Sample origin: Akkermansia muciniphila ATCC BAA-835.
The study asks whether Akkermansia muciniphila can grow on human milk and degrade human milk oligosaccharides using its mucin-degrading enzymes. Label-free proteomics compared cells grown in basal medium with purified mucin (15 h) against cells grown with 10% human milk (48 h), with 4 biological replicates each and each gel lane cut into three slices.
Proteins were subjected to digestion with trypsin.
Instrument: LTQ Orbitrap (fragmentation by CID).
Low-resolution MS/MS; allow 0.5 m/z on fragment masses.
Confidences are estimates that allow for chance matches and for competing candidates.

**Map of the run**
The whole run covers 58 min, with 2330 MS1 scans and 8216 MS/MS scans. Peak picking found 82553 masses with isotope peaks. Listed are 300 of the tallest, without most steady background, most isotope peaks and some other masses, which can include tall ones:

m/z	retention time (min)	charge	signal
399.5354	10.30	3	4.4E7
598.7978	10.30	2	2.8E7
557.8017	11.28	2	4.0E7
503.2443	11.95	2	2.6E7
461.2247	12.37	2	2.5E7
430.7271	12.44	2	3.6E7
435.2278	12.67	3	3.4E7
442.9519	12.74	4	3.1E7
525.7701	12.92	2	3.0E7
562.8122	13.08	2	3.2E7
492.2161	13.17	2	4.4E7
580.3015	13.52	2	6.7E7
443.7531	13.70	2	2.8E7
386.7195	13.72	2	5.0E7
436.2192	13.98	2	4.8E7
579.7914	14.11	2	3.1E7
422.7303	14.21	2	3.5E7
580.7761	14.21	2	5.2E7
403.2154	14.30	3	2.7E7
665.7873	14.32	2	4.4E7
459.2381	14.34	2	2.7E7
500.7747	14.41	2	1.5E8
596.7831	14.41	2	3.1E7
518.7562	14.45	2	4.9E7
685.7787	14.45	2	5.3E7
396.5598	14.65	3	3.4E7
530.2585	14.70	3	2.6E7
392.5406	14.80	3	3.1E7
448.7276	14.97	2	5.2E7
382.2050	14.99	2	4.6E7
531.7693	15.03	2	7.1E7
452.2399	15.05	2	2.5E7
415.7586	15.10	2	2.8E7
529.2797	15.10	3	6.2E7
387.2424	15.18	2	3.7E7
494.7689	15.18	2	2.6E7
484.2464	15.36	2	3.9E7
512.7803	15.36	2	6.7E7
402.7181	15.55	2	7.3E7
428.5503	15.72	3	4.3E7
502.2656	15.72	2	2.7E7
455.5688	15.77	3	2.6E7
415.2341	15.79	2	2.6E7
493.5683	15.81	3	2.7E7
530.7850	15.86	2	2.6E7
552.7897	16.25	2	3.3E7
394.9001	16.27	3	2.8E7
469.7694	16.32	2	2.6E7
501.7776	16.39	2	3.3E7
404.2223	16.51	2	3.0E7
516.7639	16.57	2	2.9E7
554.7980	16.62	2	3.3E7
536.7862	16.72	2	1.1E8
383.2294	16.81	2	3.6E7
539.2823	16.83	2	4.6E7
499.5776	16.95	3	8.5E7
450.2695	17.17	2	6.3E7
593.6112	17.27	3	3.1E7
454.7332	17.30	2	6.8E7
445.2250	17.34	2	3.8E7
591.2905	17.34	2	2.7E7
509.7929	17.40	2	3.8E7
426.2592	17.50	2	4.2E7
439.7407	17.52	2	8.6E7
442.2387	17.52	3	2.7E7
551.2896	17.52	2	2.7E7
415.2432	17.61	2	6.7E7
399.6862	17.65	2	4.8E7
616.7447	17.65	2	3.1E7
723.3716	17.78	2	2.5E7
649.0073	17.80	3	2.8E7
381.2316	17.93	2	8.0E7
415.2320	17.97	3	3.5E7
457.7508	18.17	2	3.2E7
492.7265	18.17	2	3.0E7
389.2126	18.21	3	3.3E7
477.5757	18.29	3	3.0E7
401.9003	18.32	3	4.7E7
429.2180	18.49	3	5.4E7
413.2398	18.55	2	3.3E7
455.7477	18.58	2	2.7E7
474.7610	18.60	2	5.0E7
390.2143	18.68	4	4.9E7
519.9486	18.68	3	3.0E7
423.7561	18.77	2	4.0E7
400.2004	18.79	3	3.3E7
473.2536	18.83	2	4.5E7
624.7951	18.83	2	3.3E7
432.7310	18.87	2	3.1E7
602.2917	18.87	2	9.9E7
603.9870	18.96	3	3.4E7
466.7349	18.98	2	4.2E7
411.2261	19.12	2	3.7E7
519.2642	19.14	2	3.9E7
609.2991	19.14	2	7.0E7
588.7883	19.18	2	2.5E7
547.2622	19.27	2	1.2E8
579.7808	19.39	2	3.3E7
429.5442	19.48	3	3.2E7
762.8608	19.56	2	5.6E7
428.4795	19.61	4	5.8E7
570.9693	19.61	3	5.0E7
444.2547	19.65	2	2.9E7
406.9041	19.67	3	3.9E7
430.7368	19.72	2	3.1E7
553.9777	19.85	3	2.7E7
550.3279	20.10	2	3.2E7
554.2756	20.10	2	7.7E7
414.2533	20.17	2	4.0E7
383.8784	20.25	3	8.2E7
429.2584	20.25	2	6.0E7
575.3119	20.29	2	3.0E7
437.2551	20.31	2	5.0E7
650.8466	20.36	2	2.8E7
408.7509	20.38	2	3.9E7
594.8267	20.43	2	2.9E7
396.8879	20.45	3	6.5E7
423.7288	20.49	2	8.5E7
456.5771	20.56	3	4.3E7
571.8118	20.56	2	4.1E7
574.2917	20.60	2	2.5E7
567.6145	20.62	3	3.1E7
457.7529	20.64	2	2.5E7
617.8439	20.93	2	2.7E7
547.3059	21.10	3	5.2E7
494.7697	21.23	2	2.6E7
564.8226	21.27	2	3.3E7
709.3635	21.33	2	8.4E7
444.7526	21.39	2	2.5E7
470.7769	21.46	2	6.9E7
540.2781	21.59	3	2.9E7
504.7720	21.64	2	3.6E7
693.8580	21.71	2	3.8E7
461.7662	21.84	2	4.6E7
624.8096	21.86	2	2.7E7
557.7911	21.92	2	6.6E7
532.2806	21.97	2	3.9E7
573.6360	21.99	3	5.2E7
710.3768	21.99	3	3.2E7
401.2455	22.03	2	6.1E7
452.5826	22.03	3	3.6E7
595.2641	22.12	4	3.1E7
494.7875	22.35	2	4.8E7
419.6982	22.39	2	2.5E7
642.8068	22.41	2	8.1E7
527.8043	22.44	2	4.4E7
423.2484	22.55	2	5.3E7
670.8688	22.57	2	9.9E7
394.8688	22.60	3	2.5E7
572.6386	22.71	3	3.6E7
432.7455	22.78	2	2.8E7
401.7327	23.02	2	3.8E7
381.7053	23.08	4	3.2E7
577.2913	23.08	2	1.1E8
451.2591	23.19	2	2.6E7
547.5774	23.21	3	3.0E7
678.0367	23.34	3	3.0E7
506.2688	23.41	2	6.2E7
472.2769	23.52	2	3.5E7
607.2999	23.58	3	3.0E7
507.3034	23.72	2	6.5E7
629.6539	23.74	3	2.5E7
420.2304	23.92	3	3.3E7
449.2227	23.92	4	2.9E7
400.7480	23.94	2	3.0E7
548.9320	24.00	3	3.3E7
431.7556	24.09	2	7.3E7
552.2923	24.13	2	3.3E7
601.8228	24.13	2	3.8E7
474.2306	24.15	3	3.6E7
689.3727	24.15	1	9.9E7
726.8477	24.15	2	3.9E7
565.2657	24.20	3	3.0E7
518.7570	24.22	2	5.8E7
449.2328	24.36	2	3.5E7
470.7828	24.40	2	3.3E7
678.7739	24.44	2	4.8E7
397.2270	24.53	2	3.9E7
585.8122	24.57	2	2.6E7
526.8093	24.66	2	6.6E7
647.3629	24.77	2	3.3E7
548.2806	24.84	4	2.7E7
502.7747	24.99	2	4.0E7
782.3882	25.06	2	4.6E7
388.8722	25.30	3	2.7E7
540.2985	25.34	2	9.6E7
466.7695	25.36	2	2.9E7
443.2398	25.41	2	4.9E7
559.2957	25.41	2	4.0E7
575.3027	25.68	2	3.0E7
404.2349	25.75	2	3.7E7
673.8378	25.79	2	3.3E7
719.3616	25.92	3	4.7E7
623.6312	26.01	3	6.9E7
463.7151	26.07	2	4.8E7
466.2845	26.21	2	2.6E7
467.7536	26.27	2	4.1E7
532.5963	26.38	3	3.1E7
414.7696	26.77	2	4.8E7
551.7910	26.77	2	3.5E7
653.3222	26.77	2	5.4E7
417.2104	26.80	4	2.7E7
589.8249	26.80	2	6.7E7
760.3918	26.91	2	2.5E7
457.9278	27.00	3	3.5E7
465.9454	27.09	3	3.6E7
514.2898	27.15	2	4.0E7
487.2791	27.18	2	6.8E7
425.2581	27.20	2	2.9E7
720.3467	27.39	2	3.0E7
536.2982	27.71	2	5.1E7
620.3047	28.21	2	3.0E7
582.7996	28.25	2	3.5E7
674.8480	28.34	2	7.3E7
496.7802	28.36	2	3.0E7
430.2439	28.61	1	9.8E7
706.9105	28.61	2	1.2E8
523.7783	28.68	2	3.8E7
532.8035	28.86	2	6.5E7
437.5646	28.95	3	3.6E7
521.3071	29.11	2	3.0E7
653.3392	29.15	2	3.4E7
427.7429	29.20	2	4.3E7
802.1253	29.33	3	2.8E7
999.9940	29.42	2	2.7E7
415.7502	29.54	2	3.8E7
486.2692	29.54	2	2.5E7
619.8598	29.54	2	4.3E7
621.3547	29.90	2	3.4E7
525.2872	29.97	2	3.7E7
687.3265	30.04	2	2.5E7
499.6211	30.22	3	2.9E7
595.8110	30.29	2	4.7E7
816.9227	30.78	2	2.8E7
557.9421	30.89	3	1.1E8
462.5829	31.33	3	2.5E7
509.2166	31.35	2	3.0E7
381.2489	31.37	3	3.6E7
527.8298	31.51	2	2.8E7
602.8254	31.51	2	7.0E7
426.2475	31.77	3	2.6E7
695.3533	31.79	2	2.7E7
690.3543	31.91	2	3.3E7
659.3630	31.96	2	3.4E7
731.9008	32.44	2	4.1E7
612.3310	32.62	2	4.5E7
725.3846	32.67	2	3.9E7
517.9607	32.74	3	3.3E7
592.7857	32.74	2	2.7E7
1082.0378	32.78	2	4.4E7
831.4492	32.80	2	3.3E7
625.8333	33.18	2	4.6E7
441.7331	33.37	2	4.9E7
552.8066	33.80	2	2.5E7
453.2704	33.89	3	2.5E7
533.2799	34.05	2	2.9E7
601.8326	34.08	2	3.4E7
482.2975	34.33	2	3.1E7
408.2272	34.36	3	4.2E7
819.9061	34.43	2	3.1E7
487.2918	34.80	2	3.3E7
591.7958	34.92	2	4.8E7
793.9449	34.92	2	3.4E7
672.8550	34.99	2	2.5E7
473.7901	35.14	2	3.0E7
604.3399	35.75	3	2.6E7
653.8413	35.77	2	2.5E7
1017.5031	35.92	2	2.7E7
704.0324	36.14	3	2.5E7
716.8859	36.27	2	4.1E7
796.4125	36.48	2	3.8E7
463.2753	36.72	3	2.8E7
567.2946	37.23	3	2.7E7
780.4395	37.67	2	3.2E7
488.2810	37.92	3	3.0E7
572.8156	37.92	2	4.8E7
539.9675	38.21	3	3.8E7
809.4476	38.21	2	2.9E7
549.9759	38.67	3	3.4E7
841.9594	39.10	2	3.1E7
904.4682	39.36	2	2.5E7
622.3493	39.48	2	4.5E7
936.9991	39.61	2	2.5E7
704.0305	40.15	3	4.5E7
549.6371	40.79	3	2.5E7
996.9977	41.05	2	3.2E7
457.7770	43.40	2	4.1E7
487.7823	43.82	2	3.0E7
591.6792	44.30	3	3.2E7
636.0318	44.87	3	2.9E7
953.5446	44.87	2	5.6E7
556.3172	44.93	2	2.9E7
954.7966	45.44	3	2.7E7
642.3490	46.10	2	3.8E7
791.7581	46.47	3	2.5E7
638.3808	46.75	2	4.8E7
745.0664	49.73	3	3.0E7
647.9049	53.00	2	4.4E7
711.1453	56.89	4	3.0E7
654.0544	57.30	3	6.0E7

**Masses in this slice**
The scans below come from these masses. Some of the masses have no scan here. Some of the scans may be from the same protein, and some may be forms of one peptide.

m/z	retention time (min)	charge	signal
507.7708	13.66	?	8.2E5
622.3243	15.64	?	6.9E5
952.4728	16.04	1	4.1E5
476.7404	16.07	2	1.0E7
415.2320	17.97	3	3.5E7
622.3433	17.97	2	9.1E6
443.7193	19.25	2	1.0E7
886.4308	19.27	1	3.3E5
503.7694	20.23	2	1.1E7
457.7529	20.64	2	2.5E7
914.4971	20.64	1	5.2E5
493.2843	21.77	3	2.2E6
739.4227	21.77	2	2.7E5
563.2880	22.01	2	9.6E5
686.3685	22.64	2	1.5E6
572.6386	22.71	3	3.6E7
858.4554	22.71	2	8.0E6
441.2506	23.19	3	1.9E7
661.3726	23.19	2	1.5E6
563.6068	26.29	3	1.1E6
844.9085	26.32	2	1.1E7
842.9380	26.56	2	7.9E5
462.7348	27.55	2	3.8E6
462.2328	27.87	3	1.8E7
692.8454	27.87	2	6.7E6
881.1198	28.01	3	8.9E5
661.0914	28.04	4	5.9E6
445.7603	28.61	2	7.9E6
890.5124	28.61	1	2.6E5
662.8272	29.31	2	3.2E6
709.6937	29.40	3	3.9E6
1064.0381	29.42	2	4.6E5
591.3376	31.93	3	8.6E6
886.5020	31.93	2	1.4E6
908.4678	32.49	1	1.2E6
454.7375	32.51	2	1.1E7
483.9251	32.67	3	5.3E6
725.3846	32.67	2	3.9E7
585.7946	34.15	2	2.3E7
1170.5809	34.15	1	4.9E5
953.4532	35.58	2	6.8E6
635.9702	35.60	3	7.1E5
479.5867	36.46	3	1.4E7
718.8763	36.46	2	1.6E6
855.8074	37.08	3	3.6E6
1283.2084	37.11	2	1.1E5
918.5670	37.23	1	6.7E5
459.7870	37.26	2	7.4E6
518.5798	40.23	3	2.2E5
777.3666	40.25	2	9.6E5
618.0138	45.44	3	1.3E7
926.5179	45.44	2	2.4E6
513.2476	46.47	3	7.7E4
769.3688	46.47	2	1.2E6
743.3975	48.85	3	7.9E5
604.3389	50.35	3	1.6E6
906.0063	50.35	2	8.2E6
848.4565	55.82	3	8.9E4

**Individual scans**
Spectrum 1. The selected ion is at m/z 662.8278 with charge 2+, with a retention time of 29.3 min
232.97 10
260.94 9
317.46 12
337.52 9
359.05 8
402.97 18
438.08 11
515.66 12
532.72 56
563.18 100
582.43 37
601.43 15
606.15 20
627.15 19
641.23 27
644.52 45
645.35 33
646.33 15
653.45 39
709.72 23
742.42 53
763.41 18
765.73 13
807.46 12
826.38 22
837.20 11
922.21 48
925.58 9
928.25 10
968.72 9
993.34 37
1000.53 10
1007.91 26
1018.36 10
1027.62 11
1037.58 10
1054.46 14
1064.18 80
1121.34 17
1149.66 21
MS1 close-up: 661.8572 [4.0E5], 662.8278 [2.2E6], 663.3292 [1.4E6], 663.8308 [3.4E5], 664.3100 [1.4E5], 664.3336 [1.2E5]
Explained peaks: [(807.46, "y7"), (922.21, "y8 +D"), (993.34, "y9 +A"), (1064.18, "y10 +A"), (532.72, "y10++"), (606.15, "y11++ +F"), (260.94, "b2 +LF"), (402.97, "b4 +AA"), (1121.34, "b10"), (232.97, "a2"), (653.45, "precursor-H2O++")]
Candidate: LFAADM(ox)EDVLGK 0.99

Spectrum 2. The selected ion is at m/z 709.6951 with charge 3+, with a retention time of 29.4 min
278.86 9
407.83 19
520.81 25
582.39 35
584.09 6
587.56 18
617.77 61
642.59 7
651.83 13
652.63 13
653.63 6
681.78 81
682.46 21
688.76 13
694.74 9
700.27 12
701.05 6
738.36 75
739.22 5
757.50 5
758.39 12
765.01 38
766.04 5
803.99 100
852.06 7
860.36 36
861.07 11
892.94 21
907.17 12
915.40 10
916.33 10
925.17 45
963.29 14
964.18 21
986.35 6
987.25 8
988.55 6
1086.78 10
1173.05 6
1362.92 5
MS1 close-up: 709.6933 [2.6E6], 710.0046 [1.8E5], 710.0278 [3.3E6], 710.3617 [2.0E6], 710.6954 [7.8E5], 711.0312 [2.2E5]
Explained peaks: [(582.39, "y11++"), (617.77, "y12++ +A"), (681.78, "y13++ +Q"), (738.36, "y14++ +L"), (803.99, "y15++ +M"), (860.36, "y16++ +I"), (925.17, "y17++ +E"), (278.86, "b2 +DY"), (407.83, "b3 +E"), (520.81, "b4 +I"), (651.83, "b5 +M"), (765.01, "b6 +L"), (892.94, "b7 +Q"), (964.18, "b8 +A"), (758.39, "b14++"), (766.04, "b6 isotope")]
Candidate: DYEIMLQAPQAAQGNPKPR 0.90

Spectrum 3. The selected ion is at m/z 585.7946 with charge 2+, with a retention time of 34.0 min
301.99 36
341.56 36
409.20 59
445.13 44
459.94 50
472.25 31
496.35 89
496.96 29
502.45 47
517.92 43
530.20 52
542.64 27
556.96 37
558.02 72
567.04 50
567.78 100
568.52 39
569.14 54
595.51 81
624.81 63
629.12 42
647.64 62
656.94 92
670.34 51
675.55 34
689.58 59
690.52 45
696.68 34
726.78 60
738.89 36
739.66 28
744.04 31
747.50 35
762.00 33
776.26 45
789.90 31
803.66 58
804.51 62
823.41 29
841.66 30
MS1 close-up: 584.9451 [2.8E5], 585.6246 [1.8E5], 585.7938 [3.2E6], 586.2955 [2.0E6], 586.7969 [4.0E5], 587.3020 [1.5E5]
Explained peaks: [(409.20, "y3 +YAR"), (496.35, "y4 +S"), (595.51, "y5 +V"), (823.41, "y7 +DL"), (675.55, "b6")]
Candidate: EFADLVSYAR 0.90

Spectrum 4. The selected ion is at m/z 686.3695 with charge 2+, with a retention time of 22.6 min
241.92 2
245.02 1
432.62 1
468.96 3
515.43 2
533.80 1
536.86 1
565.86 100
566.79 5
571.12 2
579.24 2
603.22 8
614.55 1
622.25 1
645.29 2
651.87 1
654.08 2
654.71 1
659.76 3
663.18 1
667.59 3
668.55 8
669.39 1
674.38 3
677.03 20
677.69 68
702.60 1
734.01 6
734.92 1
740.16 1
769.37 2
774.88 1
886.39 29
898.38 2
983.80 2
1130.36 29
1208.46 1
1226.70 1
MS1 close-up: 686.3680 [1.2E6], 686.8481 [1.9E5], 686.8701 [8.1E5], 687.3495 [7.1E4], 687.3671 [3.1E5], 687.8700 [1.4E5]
Explained peaks: [(603.22, "y6"), (886.39, "y9 +PSV"), (1130.36, "y11 +PM(ox)"), (565.86, "y11++"), (468.96, "b4-NH3"), (677.69, "precursor-H2O++")]
Candidate: QLPM(ox)PSVSGAQIK 0.90

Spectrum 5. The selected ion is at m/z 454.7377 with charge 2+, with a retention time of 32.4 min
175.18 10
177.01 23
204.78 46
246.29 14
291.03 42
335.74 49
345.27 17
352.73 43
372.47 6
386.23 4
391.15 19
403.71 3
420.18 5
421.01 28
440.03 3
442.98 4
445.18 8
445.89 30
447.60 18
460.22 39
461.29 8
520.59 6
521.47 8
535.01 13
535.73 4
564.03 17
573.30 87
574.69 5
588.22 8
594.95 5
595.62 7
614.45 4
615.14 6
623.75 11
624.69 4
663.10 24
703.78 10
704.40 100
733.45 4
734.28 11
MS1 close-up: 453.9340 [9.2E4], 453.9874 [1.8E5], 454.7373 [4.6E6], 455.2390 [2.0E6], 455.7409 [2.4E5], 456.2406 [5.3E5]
Explained peaks: [(175.18, "y1 +R"), (246.29, "y2 +A"), (345.27, "y3 +V"), (460.22, "y4 +D"), (573.30, "y5 +L"), (704.40, "y6 +M"), (352.73, "y6++"), (204.78, "b2 +GF"), (564.03, "b5 +MLD"), (663.10, "b6 +V"), (734.28, "b7 +A"), (177.01, "a2"), (445.89, "precursor-H2O++"), (461.29, "y4 isotope")]
Candidate: GFMLDVAR 0.99

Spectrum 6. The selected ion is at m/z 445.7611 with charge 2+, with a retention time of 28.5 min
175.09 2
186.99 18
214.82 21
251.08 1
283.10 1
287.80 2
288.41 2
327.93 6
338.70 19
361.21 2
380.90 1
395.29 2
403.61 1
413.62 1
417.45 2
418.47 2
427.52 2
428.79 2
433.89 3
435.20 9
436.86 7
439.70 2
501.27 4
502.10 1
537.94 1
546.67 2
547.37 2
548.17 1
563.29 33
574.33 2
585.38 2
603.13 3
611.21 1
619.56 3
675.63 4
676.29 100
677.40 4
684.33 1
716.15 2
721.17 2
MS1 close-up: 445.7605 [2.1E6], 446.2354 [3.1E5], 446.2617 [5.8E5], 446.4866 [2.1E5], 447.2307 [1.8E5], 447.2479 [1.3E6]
Explained peaks: [(175.09, "y1 +R"), (435.20, "y3 +M(ox)L"), (563.29, "y4 +Q"), (676.29, "y5 +L"), (338.70, "y5++"), (214.82, "b2 +TL"), (603.13, "b5 +LQM(ox)"), (716.15, "b6 +L"), (186.99, "a2"), (436.86, "precursor-H2O++"), (677.40, "y5 isotope")]
Candidate: TLLQM(ox)LR 0.99

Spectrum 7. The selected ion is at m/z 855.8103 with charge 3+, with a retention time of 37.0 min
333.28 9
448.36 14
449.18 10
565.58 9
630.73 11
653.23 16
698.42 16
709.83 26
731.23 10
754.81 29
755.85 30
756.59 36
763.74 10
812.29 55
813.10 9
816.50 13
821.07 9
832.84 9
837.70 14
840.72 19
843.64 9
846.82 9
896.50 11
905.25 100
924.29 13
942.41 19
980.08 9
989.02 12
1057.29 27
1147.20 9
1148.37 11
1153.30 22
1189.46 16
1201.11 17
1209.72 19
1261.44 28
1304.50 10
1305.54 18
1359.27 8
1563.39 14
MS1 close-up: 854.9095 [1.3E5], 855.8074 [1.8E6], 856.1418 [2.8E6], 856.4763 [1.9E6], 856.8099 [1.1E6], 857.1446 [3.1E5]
Explained peaks: [(756.59, "y8"), (942.41, "y10 +GE"), (1057.29, "y11 +D"), (698.42, "b13++"), (754.81, "b14++ +L"), (812.29, "b15++ +D"), (840.72, "b16++ +G"), (905.25, "b17++ +E"), (896.50, "b17-H2O++"), (1201.11, "b24-H2O++")]
Candidate: VEIVGEPEKTSLLLDGEPAGTAVLK 0.90

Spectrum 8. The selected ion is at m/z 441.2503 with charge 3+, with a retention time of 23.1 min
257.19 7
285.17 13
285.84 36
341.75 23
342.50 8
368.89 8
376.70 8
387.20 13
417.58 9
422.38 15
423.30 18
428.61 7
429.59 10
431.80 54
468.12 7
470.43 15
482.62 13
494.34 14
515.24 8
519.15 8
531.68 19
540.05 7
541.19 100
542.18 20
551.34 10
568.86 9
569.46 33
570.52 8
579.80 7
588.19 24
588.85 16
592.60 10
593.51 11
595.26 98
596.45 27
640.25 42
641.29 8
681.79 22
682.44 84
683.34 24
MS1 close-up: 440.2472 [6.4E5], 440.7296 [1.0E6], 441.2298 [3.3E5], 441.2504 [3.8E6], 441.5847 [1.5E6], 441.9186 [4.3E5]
Explained peaks: [(468.12, "y4"), (569.46, "y5 +T"), (682.44, "y6 +L"), (341.75, "y6++"), (470.43, "b4"), (541.19, "b5 +A"), (640.25, "b6 +V"), (531.68, "b10++"), (551.34, "y5-H2O"), (257.19, "a2"), (542.18, "b5 isotope"), (570.52, "y5 isotope"), (641.29, "b6 isotope"), (683.34, "y6 isotope")]
Candidate: HFANAVLTHALK 0.99

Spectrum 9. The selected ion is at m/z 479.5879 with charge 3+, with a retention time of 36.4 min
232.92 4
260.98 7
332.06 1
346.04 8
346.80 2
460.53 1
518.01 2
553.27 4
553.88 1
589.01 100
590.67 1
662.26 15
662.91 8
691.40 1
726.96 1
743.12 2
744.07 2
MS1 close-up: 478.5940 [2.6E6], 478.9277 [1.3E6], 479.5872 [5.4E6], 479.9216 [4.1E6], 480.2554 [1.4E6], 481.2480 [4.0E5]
Against scan 1, this peptide measures about 112.10 Da heavier. The peaks in common include that scan's b2. Shifted by that mass, divided by the ion's charge: scan 1's y10++ to 589.01 (y11++ here), y11++ to 662.26 (y12++ here).
Explained peaks: [(589.01, "y11++"), (662.26, "y12++ +F"), (260.98, "b2 +LF"), (232.92, "a2")]
Candidate: LFAADMEDVLGKK 0.90

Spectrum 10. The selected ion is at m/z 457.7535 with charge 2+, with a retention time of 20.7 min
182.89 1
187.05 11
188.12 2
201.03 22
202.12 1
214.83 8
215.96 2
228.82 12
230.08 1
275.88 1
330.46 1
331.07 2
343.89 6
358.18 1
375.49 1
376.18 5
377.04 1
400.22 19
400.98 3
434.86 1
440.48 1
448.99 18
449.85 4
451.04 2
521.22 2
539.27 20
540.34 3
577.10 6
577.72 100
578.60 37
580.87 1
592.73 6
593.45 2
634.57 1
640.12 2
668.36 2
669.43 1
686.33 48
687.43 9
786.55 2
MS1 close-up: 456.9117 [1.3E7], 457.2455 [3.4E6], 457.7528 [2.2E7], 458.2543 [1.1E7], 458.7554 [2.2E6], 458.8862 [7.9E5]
Explained peaks: [(539.27, "y4"), (686.33, "y5 +F"), (343.89, "y5++"), (400.22, "y6++ +L"), (640.12, "b5"), (668.36, "y5-H2O"), (201.03, "a2"), (448.99, "precursor-H2O++"), (540.34, "y4 isotope"), (687.43, "y5 isotope")]
Candidate: DLFYTKK 0.99

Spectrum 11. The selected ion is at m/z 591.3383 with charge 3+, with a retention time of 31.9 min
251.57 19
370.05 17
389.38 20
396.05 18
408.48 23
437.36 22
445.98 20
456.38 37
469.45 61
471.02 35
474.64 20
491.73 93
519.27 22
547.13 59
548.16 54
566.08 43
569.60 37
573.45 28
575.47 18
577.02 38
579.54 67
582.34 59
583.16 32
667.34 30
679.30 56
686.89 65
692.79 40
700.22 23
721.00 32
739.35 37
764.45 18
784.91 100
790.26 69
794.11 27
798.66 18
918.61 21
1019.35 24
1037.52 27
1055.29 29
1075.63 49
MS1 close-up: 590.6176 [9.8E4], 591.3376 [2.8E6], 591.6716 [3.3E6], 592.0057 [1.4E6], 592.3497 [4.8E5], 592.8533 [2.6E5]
Explained peaks: [(790.26, "y7"), (396.05, "y7++"), (445.98, "y8++ +T"), (547.13, "y10++ +SD"), (794.11, "y15++"), (370.05, "b4"), (566.08, "b6 +PV"), (679.30, "b7 +I"), (491.73, "b10++ +SDT"), (437.36, "y8-H2O++")]
Candidate: GKIAPVISDTPVNVSFK 0.90

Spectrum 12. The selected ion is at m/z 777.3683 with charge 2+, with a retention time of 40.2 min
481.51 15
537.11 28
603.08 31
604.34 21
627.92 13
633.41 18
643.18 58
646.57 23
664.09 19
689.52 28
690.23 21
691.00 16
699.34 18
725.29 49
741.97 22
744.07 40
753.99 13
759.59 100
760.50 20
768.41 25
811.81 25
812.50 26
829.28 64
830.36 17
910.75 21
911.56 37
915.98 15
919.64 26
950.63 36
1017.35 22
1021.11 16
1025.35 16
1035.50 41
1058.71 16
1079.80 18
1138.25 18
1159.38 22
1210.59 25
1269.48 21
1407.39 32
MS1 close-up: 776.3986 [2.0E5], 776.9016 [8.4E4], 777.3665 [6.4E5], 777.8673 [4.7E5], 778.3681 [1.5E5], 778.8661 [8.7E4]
Explained peaks: [(537.11, "y4"), (725.29, "y6 +ST"), (1269.48, "y10"), (699.34, "y11++ +Q"), (643.18, "b6"), (829.28, "b7 +W"), (1017.35, "b9 +ST"), (1407.39, "b12 +GWM(ox)"), (690.23, "y11-H2O++"), (768.41, "precursor-H2O++"), (830.36, "b7 isotope")]
Candidate: GVQMNLWSTGWM(ox)K 0.98

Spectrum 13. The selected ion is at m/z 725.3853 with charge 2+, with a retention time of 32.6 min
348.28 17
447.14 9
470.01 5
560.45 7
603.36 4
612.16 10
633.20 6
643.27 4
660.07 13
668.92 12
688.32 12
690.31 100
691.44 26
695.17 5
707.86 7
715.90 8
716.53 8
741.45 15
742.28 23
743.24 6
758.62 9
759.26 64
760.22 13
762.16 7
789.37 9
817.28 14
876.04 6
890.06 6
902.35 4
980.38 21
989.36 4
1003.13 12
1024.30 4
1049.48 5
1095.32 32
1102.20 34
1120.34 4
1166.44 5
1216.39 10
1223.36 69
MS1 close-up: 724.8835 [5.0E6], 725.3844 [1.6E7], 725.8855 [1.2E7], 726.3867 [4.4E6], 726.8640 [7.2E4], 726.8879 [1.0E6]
Explained peaks: [(348.28, "y3 +NSK"), (447.14, "y4 +V"), (688.32, "y6 +QL"), (817.28, "y7 +E"), (980.38, "y8 +Y"), (1095.32, "y9 +D"), (1166.44, "y10 +A"), (1223.36, "y11 +G"), (612.16, "y11++"), (668.92, "y12++ +L"), (470.01, "b5"), (633.20, "b6 +Y"), (762.16, "b7 +E"), (890.06, "b8 +Q"), (1003.13, "b9 +L"), (1102.20, "b10 +V"), (1216.39, "b11 +N"), (716.53, "precursor-H2O++")]
Candidate: LLGADYEQLVNSK 0.99

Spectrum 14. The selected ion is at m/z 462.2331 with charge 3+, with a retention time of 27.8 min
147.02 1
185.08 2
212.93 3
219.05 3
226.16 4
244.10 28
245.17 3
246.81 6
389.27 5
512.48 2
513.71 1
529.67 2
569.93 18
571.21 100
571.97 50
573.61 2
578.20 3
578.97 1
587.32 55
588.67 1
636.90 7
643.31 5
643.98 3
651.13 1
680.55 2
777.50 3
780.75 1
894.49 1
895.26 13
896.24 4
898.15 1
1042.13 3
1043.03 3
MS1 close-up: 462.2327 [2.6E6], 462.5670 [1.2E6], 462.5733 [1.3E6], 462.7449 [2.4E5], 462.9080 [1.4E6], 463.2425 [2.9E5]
Explained peaks: [(244.10, "y2 +PK"), (894.49, "y7"), (569.93, "y9++ +DE"), (643.31, "y10++ +F"), (571.21, "b9++"), (226.16, "y2-H2O"), (219.05, "a2")]
Candidate: VFDEYMLKDPK 0.99

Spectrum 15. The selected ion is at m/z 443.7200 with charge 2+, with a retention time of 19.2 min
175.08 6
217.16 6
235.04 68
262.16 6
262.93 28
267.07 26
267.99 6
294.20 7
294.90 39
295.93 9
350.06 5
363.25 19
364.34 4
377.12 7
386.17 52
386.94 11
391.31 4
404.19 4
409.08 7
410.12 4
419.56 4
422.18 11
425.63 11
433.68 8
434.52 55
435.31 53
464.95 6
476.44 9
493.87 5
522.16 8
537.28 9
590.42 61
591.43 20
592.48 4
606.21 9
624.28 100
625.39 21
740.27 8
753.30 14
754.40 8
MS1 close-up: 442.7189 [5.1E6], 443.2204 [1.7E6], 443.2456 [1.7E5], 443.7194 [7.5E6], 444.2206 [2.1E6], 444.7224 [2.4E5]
Explained peaks: [(294.20, "y2 +FK"), (422.18, "y3 +K"), (537.28, "y4 +D"), (624.28, "y5 +S"), (386.17, "y6++ +F"), (262.93, "b2 +DF"), (350.06, "b3 +S"), (740.27, "b6 +DKF"), (404.19, "y3-H2O"), (606.21, "y5-H2O"), (753.30, "y6-H2O"), (377.12, "y6-H2O++"), (235.04, "a2"), (434.52, "precursor-H2O++"), (625.39, "y5 isotope"), (754.40, "y6-H2O isotope")]
Candidate: DFSDKFK 0.99

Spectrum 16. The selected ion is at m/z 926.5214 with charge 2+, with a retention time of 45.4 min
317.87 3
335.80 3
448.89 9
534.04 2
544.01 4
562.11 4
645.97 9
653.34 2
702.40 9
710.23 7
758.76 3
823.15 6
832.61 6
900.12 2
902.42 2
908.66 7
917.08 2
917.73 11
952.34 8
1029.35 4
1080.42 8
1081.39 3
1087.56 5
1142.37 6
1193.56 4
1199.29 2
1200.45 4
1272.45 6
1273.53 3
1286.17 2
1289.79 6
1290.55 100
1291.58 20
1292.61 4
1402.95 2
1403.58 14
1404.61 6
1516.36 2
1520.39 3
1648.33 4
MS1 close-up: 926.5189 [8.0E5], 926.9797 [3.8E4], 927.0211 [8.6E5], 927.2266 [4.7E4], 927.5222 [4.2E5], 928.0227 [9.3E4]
Explained peaks: [(653.34, "y6"), (710.23, "y7 +G"), (823.15, "y8 +L"), (952.34, "y9 +E"), (1080.42, "y10 +K"), (1193.56, "y11 +L"), (1290.55, "y12 +P"), (645.97, "y12++"), (1403.58, "y13 +L"), (702.40, "y13++"), (758.76, "y14++ +I"), (832.61, "y15++ +F"), (335.80, "b3 +STF"), (448.89, "b4 +I"), (562.11, "b5 +L"), (1029.35, "b9"), (1142.37, "b10 +L"), (1272.45, "y12-H2O"), (317.87, "b3-H2O"), (544.01, "b5-H2O"), (534.04, "a5"), (1081.39, "y10 isotope"), (1291.58, "y12 isotope"), (1404.61, "y13 isotope")]
Candidate: STFILPLKELGSSFQGK 0.99

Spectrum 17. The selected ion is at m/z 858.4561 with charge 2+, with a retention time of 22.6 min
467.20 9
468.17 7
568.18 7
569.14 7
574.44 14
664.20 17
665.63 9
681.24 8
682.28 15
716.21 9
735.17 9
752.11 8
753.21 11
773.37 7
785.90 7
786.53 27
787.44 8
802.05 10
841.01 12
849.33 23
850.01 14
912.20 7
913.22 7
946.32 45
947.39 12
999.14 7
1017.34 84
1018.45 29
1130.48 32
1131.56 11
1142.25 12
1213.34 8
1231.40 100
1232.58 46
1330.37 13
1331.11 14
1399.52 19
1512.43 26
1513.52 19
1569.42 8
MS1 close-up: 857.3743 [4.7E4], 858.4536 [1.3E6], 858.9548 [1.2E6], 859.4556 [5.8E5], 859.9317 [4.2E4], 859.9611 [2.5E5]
Explained peaks: [(574.44, "y5"), (786.53, "y7 +PD"), (946.32, "y8 +C(cam)"), (1017.34, "y9 +A"), (1130.48, "y10 +I"), (1231.40, "y11 +T"), (1330.37, "y12 +V"), (665.63, "y12++"), (716.21, "y13++ +T"), (773.37, "y14++ +N"), (802.05, "y15++ +G"), (1142.25, "b11"), (1399.52, "b13 +KE"), (1512.43, "b14 +L"), (1569.42, "b15 +G"), (1213.34, "y11-H2O"), (467.20, "b5-H2O"), (568.18, "b6-H2O"), (681.24, "b7-H2O"), (682.28, "b7-NH3"), (752.11, "b8-H2O"), (753.21, "b8-NH3"), (912.20, "b9-H2O"), (913.22, "b9-NH3"), (849.33, "precursor-H2O++"), (787.44, "y7 isotope"), (947.39, "y8 isotope"), (1018.45, "y9 isotope"), (1131.56, "y10 isotope"), (1232.58, "y11 isotope"), (1513.52, "b14 isotope")]
Candidate: LGNTVTIAC(cam)PDKELGK 0.99

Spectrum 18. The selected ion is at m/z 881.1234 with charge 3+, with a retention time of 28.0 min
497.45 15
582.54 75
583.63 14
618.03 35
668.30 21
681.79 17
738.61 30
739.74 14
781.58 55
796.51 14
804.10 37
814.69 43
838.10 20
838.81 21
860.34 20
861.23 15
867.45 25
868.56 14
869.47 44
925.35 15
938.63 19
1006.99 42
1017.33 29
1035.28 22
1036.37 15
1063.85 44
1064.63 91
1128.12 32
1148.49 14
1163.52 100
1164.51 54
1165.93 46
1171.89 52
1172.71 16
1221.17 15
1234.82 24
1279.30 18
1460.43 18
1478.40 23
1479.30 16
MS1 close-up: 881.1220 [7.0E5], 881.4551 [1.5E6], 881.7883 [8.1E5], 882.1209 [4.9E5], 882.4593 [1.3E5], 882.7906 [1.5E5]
Against scan 2, the neutral mass is about 514.28 Da heavier. Shared peaks include scan 2's y11++, y12++, y13++, y14++, y15++, y16++ and y17++. Moved by the same mass: scan 2's b4 to 1035.28 (b9 here), b8 to 1478.40 (b13 here).
Explained peaks: [(497.45, "y4"), (668.30, "y6 +GN"), (796.51, "y7 +Q"), (867.45, "y8 +A"), (938.63, "y9 +A"), (1163.52, "y11 +PQ"), (582.54, "y11++"), (618.03, "y12++ +A"), (681.79, "y13++ +Q"), (738.61, "y14++ +L"), (804.10, "y15++ +M"), (860.34, "y16++ +I"), (925.35, "y17++ +E"), (1063.85, "y19++ +DY"), (1128.12, "y20++ +K"), (1171.89, "y21++ +S"), (781.58, "y21+++"), (1221.17, "y22++ +V"), (814.69, "y22+++"), (838.10, "y23+++ +A"), (1035.28, "b9"), (1478.40, "b13"), (1017.33, "b9-H2O"), (1148.49, "b10-H2O"), (1006.99, "y18++ or b19-H2O++"), (868.56, "y8 isotope"), (1036.37, "b9 isotope"), (1164.51, "y11 isotope"), (1479.30, "b13 isotope")]
Candidate: EAVSKDYEIMLQAPQAAQGNPKPR 0.99

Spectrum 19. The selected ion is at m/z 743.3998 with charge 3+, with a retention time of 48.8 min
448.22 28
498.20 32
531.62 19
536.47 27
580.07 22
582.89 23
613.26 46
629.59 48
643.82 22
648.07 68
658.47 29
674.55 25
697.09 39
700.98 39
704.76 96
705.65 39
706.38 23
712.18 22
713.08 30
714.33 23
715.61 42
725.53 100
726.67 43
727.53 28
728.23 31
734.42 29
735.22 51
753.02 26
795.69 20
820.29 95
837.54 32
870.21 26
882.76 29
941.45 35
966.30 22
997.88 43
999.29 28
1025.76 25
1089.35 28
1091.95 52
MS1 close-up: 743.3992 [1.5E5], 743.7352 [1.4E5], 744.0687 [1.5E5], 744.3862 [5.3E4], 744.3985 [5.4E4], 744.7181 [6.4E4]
Explained peaks: [(706.38, "y6"), (820.29, "y7 +N"), (498.20, "b4"), (648.07, "b11++"), (704.76, "b12++ +L"), (941.45, "b16++"), (997.88, "b17++ +L"), (582.89, "b10-H2O++"), (753.02, "b13-H2O++")]
Candidate: RLDIPMDQVNLLNPDFLSK 0.90

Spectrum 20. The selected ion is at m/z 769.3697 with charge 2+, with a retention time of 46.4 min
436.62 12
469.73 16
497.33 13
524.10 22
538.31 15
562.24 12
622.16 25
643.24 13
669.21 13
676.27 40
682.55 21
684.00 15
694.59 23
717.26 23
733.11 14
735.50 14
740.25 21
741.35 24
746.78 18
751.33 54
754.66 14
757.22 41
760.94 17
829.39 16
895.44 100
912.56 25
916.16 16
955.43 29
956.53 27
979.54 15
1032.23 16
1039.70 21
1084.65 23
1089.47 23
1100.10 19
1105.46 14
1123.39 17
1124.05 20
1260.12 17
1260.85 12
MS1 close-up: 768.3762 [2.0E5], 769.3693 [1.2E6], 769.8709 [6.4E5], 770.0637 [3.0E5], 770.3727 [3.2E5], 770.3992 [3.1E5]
Explained peaks: [(622.16, "y5"), (895.44, "y7 +WS"), (643.24, "b6"), (829.39, "b7 +W"), (1105.46, "y9-NH3")]
Candidate: GVQMNLWSTGWMK 0.95

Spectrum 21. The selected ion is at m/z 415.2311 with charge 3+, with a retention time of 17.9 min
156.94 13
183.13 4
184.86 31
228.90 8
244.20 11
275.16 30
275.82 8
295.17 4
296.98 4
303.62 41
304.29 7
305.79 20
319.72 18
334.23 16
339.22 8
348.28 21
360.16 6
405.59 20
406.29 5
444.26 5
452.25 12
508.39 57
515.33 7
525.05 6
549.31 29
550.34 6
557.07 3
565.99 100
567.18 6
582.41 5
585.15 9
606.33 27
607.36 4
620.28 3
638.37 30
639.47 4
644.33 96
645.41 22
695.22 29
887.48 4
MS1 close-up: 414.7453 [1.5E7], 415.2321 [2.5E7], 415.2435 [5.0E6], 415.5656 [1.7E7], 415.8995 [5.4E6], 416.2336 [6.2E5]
Explained peaks: [(452.25, "y3 +NYR"), (549.31, "y4 +P"), (275.16, "y4++"), (606.33, "y5 +G"), (303.62, "y5++"), (360.16, "y6++ +L"), (887.48, "y8 +PA"), (444.26, "y8++"), (508.39, "y9++ +K"), (565.99, "y10++ +D"), (638.37, "b6"), (319.72, "b6++"), (348.28, "b7++ +G"), (620.28, "b6-H2O"), (550.34, "y4 isotope"), (607.36, "y5 isotope"), (639.47, "b6 isotope")]
Candidate: LDKPALGPNYR 0.99

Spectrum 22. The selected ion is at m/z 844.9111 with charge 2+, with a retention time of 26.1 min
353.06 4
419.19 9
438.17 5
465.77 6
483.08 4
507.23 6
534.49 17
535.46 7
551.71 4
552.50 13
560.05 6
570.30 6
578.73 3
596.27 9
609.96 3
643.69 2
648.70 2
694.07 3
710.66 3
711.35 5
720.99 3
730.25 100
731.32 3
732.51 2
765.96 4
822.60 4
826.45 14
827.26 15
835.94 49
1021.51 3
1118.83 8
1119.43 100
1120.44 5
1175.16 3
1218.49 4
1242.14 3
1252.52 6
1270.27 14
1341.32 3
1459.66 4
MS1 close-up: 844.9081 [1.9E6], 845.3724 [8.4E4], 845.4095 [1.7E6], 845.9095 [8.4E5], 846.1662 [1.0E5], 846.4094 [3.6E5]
Explained peaks: [(419.19, "y3 +FPR"), (534.49, "y4 +D"), (1119.43, "y10"), (1218.49, "y11 +V"), (609.96, "y11++"), (1459.66, "y14 +PGS"), (730.25, "y14++"), (570.30, "b6"), (827.26, "b8 +PC(cam)"), (1270.27, "b13"), (1252.52, "b13-H2O"), (835.94, "precursor-H2O++"), (535.46, "y4 isotope"), (1120.44, "y10 isotope")]
Candidate: QTPGSVPC(cam)GTAVDFPR 0.90

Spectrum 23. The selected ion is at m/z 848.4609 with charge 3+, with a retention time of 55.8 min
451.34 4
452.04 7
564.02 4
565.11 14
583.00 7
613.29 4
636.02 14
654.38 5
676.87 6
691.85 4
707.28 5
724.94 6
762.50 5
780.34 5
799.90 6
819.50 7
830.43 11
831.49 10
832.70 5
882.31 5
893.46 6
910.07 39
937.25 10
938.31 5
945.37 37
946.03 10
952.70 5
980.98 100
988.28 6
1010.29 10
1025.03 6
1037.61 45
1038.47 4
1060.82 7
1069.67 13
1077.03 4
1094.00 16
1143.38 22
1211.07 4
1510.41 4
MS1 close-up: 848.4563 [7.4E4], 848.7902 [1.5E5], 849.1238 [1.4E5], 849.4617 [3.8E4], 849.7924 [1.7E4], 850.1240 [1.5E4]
Explained peaks: [(636.02, "y6"), (1010.29, "y9 +MKD"), (910.07, "y17++"), (945.37, "y18++ +A"), (980.98, "y19++ +A"), (1037.61, "y20++ +L"), (691.85, "y20+++"), (1094.00, "y21++ +L"), (1143.38, "y22++ +V"), (583.00, "b5"), (452.04, "b4-H2O"), (565.11, "b5-H2O"), (707.28, "b7-H2O")]
Candidate: EQVLLAAPEGELLAVMKDGTVGFR 0.90

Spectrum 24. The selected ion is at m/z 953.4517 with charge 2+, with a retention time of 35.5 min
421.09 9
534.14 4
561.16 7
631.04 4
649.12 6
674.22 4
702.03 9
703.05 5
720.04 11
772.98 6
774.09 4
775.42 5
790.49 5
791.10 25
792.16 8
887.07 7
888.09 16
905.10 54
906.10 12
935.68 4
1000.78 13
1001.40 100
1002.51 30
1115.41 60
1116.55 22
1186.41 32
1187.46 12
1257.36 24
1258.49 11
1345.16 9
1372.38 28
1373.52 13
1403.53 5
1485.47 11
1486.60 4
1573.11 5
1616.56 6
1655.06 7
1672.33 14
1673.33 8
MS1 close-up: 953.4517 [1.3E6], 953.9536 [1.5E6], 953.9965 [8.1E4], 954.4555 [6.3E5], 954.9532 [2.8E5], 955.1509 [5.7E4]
Explained peaks: [(561.16, "y5"), (674.22, "y6 +I"), (775.42, "y7 +T"), (1001.40, "y9 +PE"), (1115.41, "y10 +N"), (1186.41, "y11 +A"), (1257.36, "y12 +A"), (1372.38, "y13 +D"), (1485.47, "y14 +L"), (1616.56, "y15 +M"), (421.09, "b3 +C(cam)EM"), (534.14, "b4 +L"), (649.12, "b5 +D"), (720.04, "b6 +A"), (791.10, "b7 +A"), (905.10, "b8 +N"), (1345.16, "b12"), (1672.33, "b15 +DLV"), (631.04, "b5-H2O"), (702.03, "b6-H2O"), (772.98, "b7-H2O"), (887.07, "b8-H2O"), (888.09, "b8-NH3"), (703.05, "b6-H2O isotope"), (774.09, "b7-H2O isotope"), (792.16, "b7 isotope"), (906.10, "b8 isotope"), (1002.51, "y9 isotope"), (1116.55, "y10 isotope"), (1187.46, "y11 isotope"), (1258.49, "y12 isotope"), (1373.52, "y13 isotope"), (1486.60, "y14 isotope"), (1673.33, "b15 isotope")]
Candidate: C(cam)EMLDAANPETIDLVSK 0.99

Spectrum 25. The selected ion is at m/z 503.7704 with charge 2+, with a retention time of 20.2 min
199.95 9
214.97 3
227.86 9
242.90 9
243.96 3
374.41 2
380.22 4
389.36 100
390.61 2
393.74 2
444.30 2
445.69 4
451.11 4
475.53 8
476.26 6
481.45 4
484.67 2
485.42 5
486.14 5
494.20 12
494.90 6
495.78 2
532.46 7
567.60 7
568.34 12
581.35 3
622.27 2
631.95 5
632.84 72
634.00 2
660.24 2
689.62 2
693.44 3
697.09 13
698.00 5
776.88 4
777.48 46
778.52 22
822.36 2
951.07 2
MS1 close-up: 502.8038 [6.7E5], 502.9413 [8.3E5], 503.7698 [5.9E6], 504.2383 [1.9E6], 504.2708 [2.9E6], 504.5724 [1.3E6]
Explained peaks: -
Candidate: unknown

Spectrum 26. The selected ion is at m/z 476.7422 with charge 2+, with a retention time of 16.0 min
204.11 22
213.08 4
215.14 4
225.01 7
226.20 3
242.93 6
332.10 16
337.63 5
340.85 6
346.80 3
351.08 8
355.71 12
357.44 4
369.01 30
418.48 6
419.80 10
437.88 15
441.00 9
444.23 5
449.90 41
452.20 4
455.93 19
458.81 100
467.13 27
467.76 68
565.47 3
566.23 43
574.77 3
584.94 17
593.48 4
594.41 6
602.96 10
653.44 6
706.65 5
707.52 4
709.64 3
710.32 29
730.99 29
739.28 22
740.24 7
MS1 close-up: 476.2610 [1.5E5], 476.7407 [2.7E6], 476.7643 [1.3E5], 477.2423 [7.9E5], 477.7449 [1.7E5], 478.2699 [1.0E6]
Explained peaks: [(204.11, "y2 +GK"), (332.10, "y3 +Q"), (566.23, "y5 +SF"), (710.32, "y7 +GS"), (355.71, "y7++"), (225.01, "b2-H2O"), (215.14, "a2"), (467.76, "precursor-H2O++")]
Candidate: ELGSSFQGK 0.99

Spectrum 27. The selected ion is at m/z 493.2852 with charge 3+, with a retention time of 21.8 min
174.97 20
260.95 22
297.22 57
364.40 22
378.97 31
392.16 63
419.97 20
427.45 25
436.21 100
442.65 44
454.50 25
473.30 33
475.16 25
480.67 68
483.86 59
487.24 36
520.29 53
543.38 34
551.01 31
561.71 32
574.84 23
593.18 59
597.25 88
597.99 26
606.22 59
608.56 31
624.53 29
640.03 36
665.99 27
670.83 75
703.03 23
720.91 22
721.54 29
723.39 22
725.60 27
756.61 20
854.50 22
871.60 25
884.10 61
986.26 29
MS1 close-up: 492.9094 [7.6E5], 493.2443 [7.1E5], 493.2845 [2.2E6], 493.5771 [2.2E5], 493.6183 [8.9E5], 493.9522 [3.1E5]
Relative to scan 8, the neutral mass is about 156.10 Da heavier. Shifted by that mass, divided by the ion's charge: that scan's y4 to 624.53 (y5 here), y5 to 725.60 (y6 here), y6++ to 419.97 (y7++ here).
Explained peaks: [(174.97, "y1 +R"), (487.24, "y4 +ALK"), (624.53, "y5 +H"), (725.60, "y6 +T"), (419.97, "y7++ +L"), (561.71, "y10++ +NAV"), (597.25, "y11++ +A"), (670.83, "y12++ +F"), (854.50, "b8")]
Candidate: HFANAVLTHALKR 0.99

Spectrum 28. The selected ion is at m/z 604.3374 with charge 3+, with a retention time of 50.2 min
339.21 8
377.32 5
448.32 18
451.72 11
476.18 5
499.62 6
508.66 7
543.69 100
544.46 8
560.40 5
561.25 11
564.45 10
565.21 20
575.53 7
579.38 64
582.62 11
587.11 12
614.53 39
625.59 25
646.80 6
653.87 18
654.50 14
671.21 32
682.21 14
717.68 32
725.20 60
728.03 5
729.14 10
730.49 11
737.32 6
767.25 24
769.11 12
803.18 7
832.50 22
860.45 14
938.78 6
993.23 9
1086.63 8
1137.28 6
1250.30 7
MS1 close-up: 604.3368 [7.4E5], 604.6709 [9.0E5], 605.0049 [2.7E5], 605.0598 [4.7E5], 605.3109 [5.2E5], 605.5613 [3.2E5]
Compared with scan 23, this peptide measures about 732.37 Da lighter. Shifted by that mass, divided by the ion's charge: that scan's y17++ to 543.69 (y10++ here), y18++ to 579.38 (y11++ here), y19++ to 614.53 (y12++ here), y20++ to 671.21 (y13++ here), y21++ to 728.03 (y14++ here).
Explained peaks: [(377.32, "y3 +VMK"), (448.32, "y4 +A"), (561.25, "y5 +L"), (860.45, "y8 +GEL"), (1086.63, "y10 +PE"), (543.69, "y10++"), (579.38, "y11++ +A"), (614.53, "y12++ +A"), (671.21, "y13++ +L"), (728.03, "y14++ +L"), (654.50, "b6"), (725.20, "b7 +A"), (476.18, "b9++ +PE"), (625.59, "b12++ +GEL"), (682.21, "b13++ +L"), (717.68, "b14++ +A"), (767.25, "b15++ +V"), (339.21, "b3-H2O"), (565.21, "b5-H2O"), (560.40, "b11-H2O++")]
Candidate: EQVLLAAPEGELLAVMK 0.99

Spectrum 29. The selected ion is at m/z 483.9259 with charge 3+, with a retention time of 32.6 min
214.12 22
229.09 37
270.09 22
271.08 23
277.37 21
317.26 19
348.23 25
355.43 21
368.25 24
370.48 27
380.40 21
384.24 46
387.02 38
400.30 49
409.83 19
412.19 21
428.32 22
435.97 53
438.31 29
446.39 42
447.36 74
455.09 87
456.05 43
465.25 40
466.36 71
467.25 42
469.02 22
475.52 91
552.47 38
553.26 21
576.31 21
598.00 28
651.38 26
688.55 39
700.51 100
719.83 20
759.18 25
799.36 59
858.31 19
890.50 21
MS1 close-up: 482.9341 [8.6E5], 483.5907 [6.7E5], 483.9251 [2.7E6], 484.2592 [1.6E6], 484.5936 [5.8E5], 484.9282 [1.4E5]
Same neutral mass as scan 13, in a different charge state and at about the same time. Shared peaks include that scan's b8, y3, y4 and y6.
Explained peaks: [(348.23, "y3 +NSK"), (447.36, "y4 +V"), (688.55, "y6 +QL"), (355.43, "b4"), (317.26, "b6++ +DY"), (890.50, "b8 +EQ")]
Candidate: LLGADYEQLVNSK 0.90

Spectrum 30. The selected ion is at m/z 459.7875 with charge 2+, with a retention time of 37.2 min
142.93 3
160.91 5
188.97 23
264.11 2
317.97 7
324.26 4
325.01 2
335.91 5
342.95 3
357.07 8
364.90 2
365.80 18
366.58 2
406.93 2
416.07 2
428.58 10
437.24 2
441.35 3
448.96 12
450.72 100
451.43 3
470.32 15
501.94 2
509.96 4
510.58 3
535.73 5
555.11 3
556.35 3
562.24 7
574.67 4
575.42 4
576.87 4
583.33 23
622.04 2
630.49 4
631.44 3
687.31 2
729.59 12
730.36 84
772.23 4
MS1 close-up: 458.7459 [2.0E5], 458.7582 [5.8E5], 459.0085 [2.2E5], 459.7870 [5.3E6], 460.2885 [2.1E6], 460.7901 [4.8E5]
Against scan 16, this peptide measures about 933.47 Da lighter. Recurring here: that scan's b3, b4 and b5. Shifted by that mass, divided by the ion's charge: that scan's y12 to 357.07 (y3 here), y13 to 470.32 (y4 here), y15++ to 365.80 (y6++ here).
Explained peaks: [(357.07, "y3 +PLK"), (470.32, "y4 +L"), (583.33, "y5 +I"), (730.36, "y6 +F"), (365.80, "y6++"), (188.97, "b2 +ST"), (335.91, "b3 +F"), (448.96, "b4 +I"), (562.24, "b5 +L"), (772.23, "b7 +PL"), (317.97, "b3-H2O"), (160.91, "a2"), (450.72, "precursor-H2O++")]
Candidate: STFILPLK 0.99

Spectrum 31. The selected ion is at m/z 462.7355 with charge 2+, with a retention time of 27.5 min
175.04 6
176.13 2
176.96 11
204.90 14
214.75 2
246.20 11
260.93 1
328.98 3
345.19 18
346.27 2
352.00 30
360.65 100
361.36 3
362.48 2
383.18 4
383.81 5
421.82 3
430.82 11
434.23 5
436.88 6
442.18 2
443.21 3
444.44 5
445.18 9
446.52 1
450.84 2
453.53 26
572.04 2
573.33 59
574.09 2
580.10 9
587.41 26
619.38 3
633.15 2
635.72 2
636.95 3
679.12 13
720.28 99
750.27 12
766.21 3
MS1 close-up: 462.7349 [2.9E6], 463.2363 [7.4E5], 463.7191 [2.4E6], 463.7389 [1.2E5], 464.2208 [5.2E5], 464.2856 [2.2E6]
Compared with scan 5, the neutral mass is about 16.00 Da heavier. The peaks in common include scan 5's b2, y1, y2, y3 and y5. Shifted by that mass, divided by the ion's charge: scan 5's b5 to 580.10, b6 to 679.12, b7 to 750.27, y6 to 720.28, y6++ to 360.65.
Explained peaks: [(175.04, "y1 +R"), (246.20, "y2 +A"), (345.19, "y3 +V"), (573.33, "y5 +LD"), (720.28, "y6 +M(ox)"), (360.65, "y6++"), (434.23, "y7++ +F"), (204.90, "b2 +GF"), (352.00, "b3 +M(ox)"), (580.10, "b5 +LD"), (679.12, "b6 +V"), (750.27, "b7 +A"), (442.18, "y4-H2O"), (443.21, "y4-NH3"), (176.96, "a2"), (453.53, "precursor-H2O++")]
Candidate: GFM(ox)LDVAR 0.99

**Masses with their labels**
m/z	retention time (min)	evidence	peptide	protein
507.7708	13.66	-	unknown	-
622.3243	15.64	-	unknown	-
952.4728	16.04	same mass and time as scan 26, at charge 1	ELGSSFQGK	Amuc_2136
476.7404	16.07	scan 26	ELGSSFQGK	Amuc_2136
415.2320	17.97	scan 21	LDKPALGPNYR	Amuc_2136
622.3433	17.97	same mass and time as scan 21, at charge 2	LDKPALGPNYR	Amuc_2136
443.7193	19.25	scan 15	DFSDKFK	Amuc_2136
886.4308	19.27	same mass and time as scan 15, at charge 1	DFSDKFK	Amuc_2136
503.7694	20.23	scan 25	unknown	-
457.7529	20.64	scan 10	DLFYTKK	Amuc_2136
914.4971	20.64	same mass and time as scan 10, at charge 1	DLFYTKK	Amuc_2136
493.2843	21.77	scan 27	HFANAVLTHALKR	Amuc_2136
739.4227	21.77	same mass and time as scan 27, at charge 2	HFANAVLTHALKR	Amuc_2136
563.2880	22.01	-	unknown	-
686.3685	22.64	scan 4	QLPM(ox)PSVSGAQIK	Amuc_2136
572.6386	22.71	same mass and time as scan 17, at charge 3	LGNTVTIAC(cam)PDKELGK	Amuc_2136
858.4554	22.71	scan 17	LGNTVTIAC(cam)PDKELGK	Amuc_2136
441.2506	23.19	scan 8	HFANAVLTHALK	Amuc_2136
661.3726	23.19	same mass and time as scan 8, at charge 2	HFANAVLTHALK	Amuc_2136
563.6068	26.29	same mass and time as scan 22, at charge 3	QTPGSVPC(cam)GTAVDFPR	Amuc_2136
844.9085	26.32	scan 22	QTPGSVPC(cam)GTAVDFPR	Amuc_2136
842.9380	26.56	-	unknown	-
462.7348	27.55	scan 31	GFM(ox)LDVAR	Amuc_2136
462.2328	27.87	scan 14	VFDEYMLKDPK	Amuc_2136
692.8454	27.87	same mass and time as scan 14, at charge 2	VFDEYMLKDPK	Amuc_2136
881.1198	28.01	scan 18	EAVSKDYEIMLQAPQAAQGNPKPR	Amuc_2136
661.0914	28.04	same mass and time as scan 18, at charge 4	EAVSKDYEIMLQAPQAAQGNPKPR	Amuc_2136
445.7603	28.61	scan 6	TLLQM(ox)LR	Amuc_2136
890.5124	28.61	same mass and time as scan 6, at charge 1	TLLQM(ox)LR	Amuc_2136
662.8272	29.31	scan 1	LFAADM(ox)EDVLGK	Amuc_2136
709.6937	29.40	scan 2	DYEIMLQAPQAAQGNPKPR	Amuc_2136
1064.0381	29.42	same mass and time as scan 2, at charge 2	DYEIMLQAPQAAQGNPKPR	Amuc_2136
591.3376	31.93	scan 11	GKIAPVISDTPVNVSFK	Amuc_2136
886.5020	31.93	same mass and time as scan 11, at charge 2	GKIAPVISDTPVNVSFK	Amuc_2136
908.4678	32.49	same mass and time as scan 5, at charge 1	GFMLDVAR	Amuc_2136
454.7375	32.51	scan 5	GFMLDVAR	Amuc_2136
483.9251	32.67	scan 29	LLGADYEQLVNSK	Amuc_2136
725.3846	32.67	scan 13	LLGADYEQLVNSK	Amuc_2136
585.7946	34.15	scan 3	EFADLVSYAR	Amuc_2136
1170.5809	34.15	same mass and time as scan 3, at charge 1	EFADLVSYAR	Amuc_2136
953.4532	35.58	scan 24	C(cam)EMLDAANPETIDLVSK	Amuc_2136
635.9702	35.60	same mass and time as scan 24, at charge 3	C(cam)EMLDAANPETIDLVSK	Amuc_2136
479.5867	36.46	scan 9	LFAADMEDVLGKK	Amuc_2136
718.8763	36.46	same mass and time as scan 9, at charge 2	LFAADMEDVLGKK	Amuc_2136
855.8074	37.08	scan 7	VEIVGEPEKTSLLLDGEPAGTAVLK	Amuc_2136
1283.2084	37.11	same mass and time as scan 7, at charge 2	VEIVGEPEKTSLLLDGEPAGTAVLK	Amuc_2136
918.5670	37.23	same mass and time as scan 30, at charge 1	STFILPLK	Amuc_2136
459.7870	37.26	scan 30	STFILPLK	Amuc_2136
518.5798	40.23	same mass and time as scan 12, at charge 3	GVQMNLWSTGWM(ox)K	Amuc_2136
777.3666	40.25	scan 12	GVQMNLWSTGWM(ox)K	Amuc_2136
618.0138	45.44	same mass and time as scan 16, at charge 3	STFILPLKELGSSFQGK	Amuc_2136
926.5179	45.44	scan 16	STFILPLKELGSSFQGK	Amuc_2136
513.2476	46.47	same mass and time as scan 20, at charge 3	GVQMNLWSTGWMK	Amuc_2136
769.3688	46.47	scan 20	GVQMNLWSTGWMK	Amuc_2136
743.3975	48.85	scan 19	RLDIPMDQVNLLNPDFLSK	Small ribosomal subunit protein bS18 (B2ULP5)
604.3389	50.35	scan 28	EQVLLAAPEGELLAVMK	Amuc_2136
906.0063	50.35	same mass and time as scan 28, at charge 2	EQVLLAAPEGELLAVMK	Amuc_2136
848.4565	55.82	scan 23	EQVLLAAPEGELLAVMKDGTVGFR	Amuc_2136

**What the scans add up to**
- Scans 1, 2, 3, 4, 5, 6, 7, 8, 9, 10, 11, 12, 13, 14, 15, 16, 17, 18, 20, 21, 22, 23, 24, 26, 27, 28, 29, 30 and 31: 26 peptides of Beta-hexosaminidase Amuc_2136 (Amuc_2136, B2UPR7). These scans cover residues 40-82, 89-112, 129-157, 209-231, 236-243, 313-329, 368-395, 423-435, 458-470, 616-626, 641-664, 685-709, 717-723 and 731-747 of its 756 residues.